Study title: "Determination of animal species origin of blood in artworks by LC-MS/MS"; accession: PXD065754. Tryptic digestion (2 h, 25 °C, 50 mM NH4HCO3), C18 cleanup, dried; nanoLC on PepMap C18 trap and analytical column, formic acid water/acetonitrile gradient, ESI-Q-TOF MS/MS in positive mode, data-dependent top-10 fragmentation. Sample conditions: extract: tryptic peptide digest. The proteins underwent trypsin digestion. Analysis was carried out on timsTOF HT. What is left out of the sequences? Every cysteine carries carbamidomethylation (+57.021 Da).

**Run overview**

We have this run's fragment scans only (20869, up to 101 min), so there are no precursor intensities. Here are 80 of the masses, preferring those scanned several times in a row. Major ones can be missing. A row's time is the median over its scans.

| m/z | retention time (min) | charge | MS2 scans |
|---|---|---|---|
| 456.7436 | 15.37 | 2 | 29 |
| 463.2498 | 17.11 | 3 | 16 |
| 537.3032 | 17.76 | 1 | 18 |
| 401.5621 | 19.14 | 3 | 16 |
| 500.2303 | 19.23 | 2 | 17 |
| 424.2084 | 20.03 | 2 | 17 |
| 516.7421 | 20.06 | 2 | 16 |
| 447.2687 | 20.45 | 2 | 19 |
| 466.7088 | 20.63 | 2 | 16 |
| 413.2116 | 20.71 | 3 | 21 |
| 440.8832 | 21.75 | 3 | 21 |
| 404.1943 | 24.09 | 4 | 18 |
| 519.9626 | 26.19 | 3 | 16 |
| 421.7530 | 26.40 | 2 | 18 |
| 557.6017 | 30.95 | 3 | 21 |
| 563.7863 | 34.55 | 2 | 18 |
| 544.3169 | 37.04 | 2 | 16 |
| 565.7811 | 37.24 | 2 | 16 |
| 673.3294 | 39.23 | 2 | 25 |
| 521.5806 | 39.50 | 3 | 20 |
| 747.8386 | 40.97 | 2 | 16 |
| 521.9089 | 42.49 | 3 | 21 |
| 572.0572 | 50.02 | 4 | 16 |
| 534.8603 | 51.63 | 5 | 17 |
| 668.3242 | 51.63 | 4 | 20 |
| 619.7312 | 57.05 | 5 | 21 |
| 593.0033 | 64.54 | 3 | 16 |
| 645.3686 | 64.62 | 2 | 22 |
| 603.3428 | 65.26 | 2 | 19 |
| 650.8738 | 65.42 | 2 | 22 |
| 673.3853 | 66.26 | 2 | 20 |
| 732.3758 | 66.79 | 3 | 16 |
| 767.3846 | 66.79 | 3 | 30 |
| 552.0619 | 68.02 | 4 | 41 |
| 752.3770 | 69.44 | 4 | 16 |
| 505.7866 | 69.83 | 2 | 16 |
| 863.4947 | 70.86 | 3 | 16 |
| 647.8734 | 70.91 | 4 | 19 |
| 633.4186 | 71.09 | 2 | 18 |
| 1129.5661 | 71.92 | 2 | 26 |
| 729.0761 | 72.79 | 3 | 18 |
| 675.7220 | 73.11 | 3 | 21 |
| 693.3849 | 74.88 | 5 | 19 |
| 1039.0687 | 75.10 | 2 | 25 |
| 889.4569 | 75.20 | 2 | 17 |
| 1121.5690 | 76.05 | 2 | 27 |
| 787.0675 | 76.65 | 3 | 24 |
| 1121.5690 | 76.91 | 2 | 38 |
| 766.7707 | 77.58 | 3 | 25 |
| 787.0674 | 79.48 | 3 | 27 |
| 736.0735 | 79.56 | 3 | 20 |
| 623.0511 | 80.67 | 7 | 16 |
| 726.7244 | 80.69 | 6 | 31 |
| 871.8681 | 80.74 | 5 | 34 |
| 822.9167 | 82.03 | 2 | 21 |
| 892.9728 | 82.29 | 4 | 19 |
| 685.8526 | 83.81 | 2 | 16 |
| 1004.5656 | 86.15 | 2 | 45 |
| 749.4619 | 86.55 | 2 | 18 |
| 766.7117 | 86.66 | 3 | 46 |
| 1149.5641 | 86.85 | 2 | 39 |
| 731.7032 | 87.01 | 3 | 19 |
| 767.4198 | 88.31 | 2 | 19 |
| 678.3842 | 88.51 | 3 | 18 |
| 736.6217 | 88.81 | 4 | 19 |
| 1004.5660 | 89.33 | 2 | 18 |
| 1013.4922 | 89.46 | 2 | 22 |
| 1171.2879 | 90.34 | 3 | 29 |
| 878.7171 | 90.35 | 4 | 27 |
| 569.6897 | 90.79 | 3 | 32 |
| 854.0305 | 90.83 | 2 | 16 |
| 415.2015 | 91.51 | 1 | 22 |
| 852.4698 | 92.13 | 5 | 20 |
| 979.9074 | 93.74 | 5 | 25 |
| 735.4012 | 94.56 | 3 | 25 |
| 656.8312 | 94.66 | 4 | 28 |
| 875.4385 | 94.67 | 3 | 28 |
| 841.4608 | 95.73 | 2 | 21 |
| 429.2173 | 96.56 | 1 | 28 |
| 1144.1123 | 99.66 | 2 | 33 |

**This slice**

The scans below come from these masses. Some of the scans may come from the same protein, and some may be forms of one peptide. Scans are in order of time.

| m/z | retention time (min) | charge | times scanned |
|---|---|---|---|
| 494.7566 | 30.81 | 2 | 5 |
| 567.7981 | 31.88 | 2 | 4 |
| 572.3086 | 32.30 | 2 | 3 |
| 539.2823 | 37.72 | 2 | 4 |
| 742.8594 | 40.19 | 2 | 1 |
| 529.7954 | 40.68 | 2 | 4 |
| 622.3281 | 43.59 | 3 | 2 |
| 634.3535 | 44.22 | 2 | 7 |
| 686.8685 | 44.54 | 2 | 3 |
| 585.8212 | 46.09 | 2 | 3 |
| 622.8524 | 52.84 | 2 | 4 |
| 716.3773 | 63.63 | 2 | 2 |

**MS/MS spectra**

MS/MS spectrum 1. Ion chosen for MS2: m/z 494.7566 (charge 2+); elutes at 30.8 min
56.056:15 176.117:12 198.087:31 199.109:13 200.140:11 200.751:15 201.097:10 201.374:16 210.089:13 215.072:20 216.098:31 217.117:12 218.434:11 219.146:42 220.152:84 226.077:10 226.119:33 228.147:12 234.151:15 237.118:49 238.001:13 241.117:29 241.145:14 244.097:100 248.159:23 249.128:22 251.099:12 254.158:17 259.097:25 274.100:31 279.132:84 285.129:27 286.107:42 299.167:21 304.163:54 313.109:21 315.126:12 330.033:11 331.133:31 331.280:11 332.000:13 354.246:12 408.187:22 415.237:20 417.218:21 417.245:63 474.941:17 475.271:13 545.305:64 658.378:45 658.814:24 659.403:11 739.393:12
Peak identities: 304.163: y2 | 417.245: y3 | 545.305: y4 | 658.378: y5 | 244.097: b3 | 313.109: b4-18 | 216.098: a3
Peptide: GDASLQLER
Certainty: 98%
From: Tubulin beta chain (TUBB1, A0A8B9ECY9)

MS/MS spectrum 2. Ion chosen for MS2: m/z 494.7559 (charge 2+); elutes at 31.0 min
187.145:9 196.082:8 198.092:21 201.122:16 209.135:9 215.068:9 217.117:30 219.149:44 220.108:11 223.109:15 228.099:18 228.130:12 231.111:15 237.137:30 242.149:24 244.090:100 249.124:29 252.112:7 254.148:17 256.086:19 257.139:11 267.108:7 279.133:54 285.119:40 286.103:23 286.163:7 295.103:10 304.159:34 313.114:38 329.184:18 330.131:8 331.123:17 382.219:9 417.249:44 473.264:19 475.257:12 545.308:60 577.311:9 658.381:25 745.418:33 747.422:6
The same precursor as scan 1 and at about the same time. Recurring here: scan 1's b3, y2, y3, y4 and y5.
Peak identities: 304.159: y2 | 417.249: y3 | 545.308: y4 | 658.381: y5 | 745.418: y6 | 244.090: b3 | 331.123: b4 | 313.114: b4-18
Peptide: GDASLQLER
Certainty: 99%
From: Tubulin beta chain (TUBB1, A0A8B9ECY9)

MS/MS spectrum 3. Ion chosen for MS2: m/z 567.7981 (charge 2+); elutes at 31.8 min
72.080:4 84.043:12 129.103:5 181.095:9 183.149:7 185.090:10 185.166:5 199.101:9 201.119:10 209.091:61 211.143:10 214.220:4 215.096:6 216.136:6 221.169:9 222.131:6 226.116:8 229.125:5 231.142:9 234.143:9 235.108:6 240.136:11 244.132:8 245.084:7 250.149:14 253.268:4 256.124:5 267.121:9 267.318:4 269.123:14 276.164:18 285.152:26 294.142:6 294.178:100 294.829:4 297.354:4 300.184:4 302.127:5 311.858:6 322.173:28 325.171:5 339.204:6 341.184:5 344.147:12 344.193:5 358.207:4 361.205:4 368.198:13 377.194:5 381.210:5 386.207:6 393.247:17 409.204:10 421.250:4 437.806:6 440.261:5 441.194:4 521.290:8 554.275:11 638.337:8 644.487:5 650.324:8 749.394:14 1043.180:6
Peak identities: 521.290: y4 | 650.324: y5 | 749.394: y6 | 285.152: b3 | 386.207: b4 | 368.198: b4-18 | 129.103: a2 | 358.207: a4 | 72.080: imm(V) | 84.043: imm(E-18)
Peptide: VGQTVEAFQR
Certainty: 90%
From: Apolipoprotein A-IV (LOC125182720, A0A8B9EF10)

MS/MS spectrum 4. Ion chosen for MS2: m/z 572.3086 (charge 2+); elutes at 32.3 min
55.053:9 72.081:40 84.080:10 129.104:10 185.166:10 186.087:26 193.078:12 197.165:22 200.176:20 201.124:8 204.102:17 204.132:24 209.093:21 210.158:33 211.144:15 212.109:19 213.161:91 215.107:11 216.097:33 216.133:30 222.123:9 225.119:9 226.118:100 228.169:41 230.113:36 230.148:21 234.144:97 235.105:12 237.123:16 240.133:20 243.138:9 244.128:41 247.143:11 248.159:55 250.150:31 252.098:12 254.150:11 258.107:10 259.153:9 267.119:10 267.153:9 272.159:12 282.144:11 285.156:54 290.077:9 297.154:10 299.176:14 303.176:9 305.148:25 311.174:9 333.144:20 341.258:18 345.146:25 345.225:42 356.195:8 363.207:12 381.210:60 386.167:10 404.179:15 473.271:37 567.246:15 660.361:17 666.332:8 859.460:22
Peak identities: 345.225: y3 | 660.361: y6 | 859.460: y8 | 186.087: b2 | 285.156: b3 | 356.195: b4 | 72.081: imm(V)
Peptide: GQVAQSVEGLR
Certainty: 35%
From: Apolipoprotein A-IV (LOC125182720, A0A8B9EF10), if the peptide is right

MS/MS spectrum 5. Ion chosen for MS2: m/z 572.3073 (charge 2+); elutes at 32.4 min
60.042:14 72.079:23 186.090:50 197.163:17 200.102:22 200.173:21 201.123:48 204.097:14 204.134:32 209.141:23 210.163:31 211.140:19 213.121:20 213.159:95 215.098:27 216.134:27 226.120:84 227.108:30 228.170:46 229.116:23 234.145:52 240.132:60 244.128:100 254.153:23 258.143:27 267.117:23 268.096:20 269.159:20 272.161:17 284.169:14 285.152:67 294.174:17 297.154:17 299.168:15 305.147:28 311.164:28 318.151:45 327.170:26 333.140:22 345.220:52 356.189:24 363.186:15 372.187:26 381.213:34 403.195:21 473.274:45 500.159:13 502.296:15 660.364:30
Peak identities: 345.220: y3 | 660.364: y6 | 285.152: b3 | 356.189: b4 | 72.079: imm(V)
Peptide: GQVAQSVEGLR
Certainty: 55%
From: Apolipoprotein A-IV (LOC125182720, A0A8B9EF10), if the peptide is right

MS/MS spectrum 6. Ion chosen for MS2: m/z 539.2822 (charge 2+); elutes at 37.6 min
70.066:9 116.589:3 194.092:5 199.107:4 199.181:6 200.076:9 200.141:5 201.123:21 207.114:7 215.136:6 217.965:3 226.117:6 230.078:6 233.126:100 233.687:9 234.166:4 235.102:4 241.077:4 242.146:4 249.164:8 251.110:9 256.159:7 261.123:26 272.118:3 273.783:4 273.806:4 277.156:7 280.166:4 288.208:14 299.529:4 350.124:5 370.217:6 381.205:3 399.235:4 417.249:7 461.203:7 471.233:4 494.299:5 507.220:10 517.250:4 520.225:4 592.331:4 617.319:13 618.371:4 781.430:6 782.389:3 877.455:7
Peak identities: 288.208: y2 | 417.249: y3 | 617.319: y5 | 877.455: y7 | 201.123: b2 | 399.235: y3-18 | 280.166: b3-18 | 70.066: imm(P)
Peptide: LSPYAEELR
Certainty: 95%
From: Apolipoprotein A-IV (LOC125182720, A0A8B9EF10)

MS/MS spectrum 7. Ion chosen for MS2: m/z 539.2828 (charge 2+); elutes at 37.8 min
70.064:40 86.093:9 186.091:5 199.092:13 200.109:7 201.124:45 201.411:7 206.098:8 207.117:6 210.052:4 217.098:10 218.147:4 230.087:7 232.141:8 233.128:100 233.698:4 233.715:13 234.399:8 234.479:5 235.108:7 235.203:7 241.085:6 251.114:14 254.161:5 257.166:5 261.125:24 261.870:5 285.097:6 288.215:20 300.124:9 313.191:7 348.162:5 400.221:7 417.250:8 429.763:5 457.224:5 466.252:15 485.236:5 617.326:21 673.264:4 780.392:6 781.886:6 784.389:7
The same precursor as scan 6 and at about the same time. Recurring here: that scan's b2, y3 and y5.
Peak identities: 417.250: y3 | 617.326: y5 | 780.392: y6 | 201.124: b2 | 400.221: y3-17 | 70.064: imm(P)
Peptide: LSPYAEELR
Certainty: 95%
From: Apolipoprotein A-IV (LOC125182720, A0A8B9EF10)

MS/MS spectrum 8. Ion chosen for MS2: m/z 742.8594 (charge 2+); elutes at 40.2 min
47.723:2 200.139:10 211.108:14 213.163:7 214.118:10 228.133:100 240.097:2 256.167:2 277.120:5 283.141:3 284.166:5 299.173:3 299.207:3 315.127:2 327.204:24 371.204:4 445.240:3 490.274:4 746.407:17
Peak identities: 371.204: y3 | 228.133: b2 | 327.204: b3 | 490.274: b4 | 211.108: b2-17 | 200.139: a2 | 299.207: a3 | 214.118: int. NV | 315.127: int. NEA
Peptide: INVYFNEAYSHK
Certainty: 90%
From: Tubulin beta chain (TUBB1, A0A8B9ECY9)

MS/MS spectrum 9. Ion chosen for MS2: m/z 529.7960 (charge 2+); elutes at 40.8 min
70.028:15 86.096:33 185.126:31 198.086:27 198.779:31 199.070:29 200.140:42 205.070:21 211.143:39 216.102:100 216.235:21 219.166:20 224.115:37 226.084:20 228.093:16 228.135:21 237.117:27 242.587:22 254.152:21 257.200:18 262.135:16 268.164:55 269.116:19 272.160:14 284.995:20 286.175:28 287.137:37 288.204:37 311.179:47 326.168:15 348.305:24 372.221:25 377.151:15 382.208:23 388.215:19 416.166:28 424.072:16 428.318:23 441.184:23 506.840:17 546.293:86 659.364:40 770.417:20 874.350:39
Peak identities: 288.204: y2 | 546.293: y4 | 659.364: y5 | 185.126: b2 | 286.175: b3 | 268.164: b3-18 | 382.208: b4-18 | 86.096: imm(L/I)
Peptide: LATNLEELR
Certainty: 98%
From: Apolipoprotein A-IV (LOC125182720, A0A8B9EF10)

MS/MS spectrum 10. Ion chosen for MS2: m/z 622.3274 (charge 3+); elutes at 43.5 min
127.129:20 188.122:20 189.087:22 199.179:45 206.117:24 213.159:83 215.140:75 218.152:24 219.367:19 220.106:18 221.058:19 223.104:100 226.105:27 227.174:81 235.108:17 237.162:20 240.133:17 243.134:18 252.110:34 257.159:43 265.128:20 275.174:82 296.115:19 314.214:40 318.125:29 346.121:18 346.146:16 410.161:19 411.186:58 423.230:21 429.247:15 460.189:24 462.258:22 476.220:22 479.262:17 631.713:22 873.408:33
Peak identities: 218.152: y2 | 275.174: y3 | 243.134: b2 | 479.262: b4 | 240.133: b4^2+ | 257.159: y3-18 | 215.140: a2 | 314.214: a3 | 346.121: int. GQC
Peptide: EIVHLQIGQCGNQIGAK
Certainty: 30%
From: Tubulin beta chain (TUBB1, A0A8B9ECY9) (or a close relative), if the peptide is right

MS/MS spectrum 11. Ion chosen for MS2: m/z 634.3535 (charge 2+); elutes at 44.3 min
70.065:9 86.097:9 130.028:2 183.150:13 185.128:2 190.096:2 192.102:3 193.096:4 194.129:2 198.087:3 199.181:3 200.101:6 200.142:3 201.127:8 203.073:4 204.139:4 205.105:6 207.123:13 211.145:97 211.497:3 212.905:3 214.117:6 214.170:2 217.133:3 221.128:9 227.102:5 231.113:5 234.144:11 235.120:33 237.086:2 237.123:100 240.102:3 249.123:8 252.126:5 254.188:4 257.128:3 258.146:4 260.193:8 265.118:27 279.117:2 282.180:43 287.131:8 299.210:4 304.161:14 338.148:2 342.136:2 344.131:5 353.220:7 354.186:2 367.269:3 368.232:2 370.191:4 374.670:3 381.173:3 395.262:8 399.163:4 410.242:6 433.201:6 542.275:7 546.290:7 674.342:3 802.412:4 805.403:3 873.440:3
Peak identities: 304.161: y2 | 433.201: y3 | 546.290: y4 | 674.342: y5 | 802.412: y6 | 873.440: y7 | 185.128: b2 | 282.180: b3 | 395.262: b4 | 287.131: y2-17 | 254.188: a3 | 367.269: a4 | 353.220: int. APLA | 410.242: int. PLAQ | 70.065: imm(P) | 86.097: imm(L/I)
Peptide: LAPLAQQLEER
Certainty: 99%
From: Apolipoprotein A-IV (LOC125182720, A0A8B9EF10)

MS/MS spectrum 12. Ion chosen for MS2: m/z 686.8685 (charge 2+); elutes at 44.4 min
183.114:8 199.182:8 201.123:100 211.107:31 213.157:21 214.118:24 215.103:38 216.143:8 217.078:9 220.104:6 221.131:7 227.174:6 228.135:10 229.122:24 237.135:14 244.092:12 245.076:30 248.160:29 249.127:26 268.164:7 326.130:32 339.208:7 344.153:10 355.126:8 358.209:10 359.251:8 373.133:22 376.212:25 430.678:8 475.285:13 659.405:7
Peak identities: 248.160: y2 | 376.212: y3 | 475.285: y4 | 659.405: y6 | 229.122: b2 | 358.209: y3-18 | 211.107: b2-18 | 326.130: b3-18 | 201.123: a2 | 199.182: int. LL-28 | 215.103: int. VD | 227.174: int. LL | 228.135: int. VQ | 245.076: int. DE | 355.126: int. DEQ-18 | 373.133: int. DEQ
Peptide: EVDEQLLAVQTK
Certainty: 90%
From: Tubulin beta chain (TUBB1, A0A8B9ECY9)

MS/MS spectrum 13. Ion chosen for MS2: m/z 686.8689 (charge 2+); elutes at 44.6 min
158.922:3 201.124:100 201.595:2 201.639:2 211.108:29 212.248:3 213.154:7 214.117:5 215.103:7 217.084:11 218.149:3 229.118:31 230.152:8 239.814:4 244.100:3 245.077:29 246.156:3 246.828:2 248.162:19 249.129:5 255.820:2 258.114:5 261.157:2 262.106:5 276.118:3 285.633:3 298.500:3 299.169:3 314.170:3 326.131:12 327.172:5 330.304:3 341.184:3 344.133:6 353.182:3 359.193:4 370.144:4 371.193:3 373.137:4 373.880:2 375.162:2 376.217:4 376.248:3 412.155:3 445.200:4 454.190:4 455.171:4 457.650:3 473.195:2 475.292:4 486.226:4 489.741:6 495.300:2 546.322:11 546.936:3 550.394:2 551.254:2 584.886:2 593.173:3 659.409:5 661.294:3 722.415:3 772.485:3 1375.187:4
The same precursor as scan 12 and at about the same time. The peaks in common include scan 12's b2, y2, y3, y4 and y6.
Peak identities: 248.162: y2 | 376.217: y3 | 475.292: y4 | 546.322: y5 | 659.409: y6 | 772.485: y7 | 229.118: b2 | 473.195: b4 | 230.152: y2-18 | 359.193: y3-17 | 211.108: b2-18 | 326.131: b3-18 | 455.171: b4-18 | 201.124: a2 | 215.103: int. VD | 245.077: int. DE | 299.169: int. AVQ | 353.182: int. EQL-18 | 371.193: int. EQL | 373.137: int. DEQ
Peptide: EVDEQLLAVQTK
Certainty: 99%
From: Tubulin beta chain (TUBB1, A0A8B9ECY9)

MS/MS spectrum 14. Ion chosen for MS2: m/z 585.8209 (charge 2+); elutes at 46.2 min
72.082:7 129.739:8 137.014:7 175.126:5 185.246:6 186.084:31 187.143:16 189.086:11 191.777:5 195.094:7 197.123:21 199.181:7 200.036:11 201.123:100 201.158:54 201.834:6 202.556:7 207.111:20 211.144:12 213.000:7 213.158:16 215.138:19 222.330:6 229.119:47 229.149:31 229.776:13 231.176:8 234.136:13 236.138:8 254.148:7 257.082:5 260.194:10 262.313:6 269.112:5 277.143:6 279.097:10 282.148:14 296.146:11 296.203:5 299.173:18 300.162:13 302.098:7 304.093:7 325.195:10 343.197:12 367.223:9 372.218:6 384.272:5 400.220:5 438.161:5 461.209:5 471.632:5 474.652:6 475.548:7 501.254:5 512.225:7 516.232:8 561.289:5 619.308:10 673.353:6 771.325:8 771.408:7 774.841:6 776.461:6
Peak identities: 260.194: y2 | 561.289: y5 | 186.084: b2 | 299.173: b3 | 400.220: b4 | 282.148: b3-17
Peptide: GQLTPLADDLK
Certainty: 90%
From: Apolipoprotein A-IV (LOC125182720, A0A8B9EF10)

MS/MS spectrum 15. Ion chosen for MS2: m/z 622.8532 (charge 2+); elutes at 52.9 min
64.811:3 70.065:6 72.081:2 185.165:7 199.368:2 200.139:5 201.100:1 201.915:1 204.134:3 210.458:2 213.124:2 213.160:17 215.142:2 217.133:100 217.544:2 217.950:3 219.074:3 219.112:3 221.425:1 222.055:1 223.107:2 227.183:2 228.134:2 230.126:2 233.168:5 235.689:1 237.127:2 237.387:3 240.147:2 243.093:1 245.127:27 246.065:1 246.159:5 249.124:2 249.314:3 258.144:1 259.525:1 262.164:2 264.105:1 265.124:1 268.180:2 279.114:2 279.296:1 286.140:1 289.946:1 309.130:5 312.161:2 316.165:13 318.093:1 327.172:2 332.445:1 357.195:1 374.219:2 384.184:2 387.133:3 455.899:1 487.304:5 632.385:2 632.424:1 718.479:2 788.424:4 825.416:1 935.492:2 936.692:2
Peak identities: 246.159: y2 | 374.219: y3 | 487.304: y4 | 788.424: y7 | 935.492: y8 | 213.160: b2 | 357.195: y3-17 | 185.165: a2 | 70.065: imm(P) | 72.081: imm(V)
Peptide: LVPFATELQAR
Certainty: 99%
From: Apolipoprotein A-IV (LOC125182720, A0A8B9EF10)

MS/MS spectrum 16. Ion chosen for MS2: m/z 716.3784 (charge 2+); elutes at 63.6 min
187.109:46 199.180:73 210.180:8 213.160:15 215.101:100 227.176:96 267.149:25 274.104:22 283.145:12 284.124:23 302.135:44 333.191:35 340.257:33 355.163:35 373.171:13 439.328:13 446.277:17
Peak identities: 333.191: y2 | 446.277: y3 | 215.101: b2 | 302.135: b3 | 373.171: b4 | 284.124: b3-18 | 355.163: b4-18 | 187.109: a2 | 213.160: int. VL | 274.104: int. SAD
Peptide: DVSADQVATVLWK
Certainty: 80%
From: Apolipoprotein A-IV (LOC125182720, A0A8B9EF10), if the peptide is right

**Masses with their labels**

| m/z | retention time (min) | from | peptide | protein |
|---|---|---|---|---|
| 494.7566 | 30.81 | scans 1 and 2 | GDASLQLER | TUBB1 |
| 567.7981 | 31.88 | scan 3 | VGQTVEAFQR | Apolipoprotein A-IV (A0A8B9EF10) |
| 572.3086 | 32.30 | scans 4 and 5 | GQVAQSVEGLR (uncertain) | Apolipoprotein A-IV (A0A8B9EF10), if the peptide is right |
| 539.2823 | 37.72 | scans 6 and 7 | LSPYAEELR | Apolipoprotein A-IV (A0A8B9EF10) |
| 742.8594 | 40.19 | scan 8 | INVYFNEAYSHK | TUBB1 |
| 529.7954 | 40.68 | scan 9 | LATNLEELR | Apolipoprotein A-IV (A0A8B9EF10) |
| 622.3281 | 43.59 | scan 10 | EIVHLQIGQCGNQIGAK (only a guess) | TUBB1 (or a close relative), if the peptide is right |
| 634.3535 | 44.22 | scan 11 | LAPLAQQLEER | Apolipoprotein A-IV (A0A8B9EF10) |
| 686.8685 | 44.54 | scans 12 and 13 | EVDEQLLAVQTK | TUBB1 |
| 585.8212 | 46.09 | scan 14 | GQLTPLADDLK | Apolipoprotein A-IV (A0A8B9EF10) |
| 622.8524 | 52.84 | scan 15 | LVPFATELQAR | Apolipoprotein A-IV (A0A8B9EF10) |
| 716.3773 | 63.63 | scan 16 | DVSADQVATVLWK (uncertain) | Apolipoprotein A-IV (A0A8B9EF10), if the peptide is right |

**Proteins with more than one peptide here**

- Scans 1, 2, 8, 12 and 13: 3 peptides of Tubulin beta chain (TUBB1, A0A8B9ECY9). These scans cover residues 38-58 and 325-336 of its 448 residues. Scan 10 may belong here too.
- Scans 3, 6, 7, 9, 11, 14 and 15: 6 peptides of Apolipoprotein A-IV (LOC125182720, A0A8B9EF10). These scans cover residues 80-90, 135-143, 199-209, 256-264 and 289-309 of its 367 residues. Scans 4, 5 and 16 may belong here too.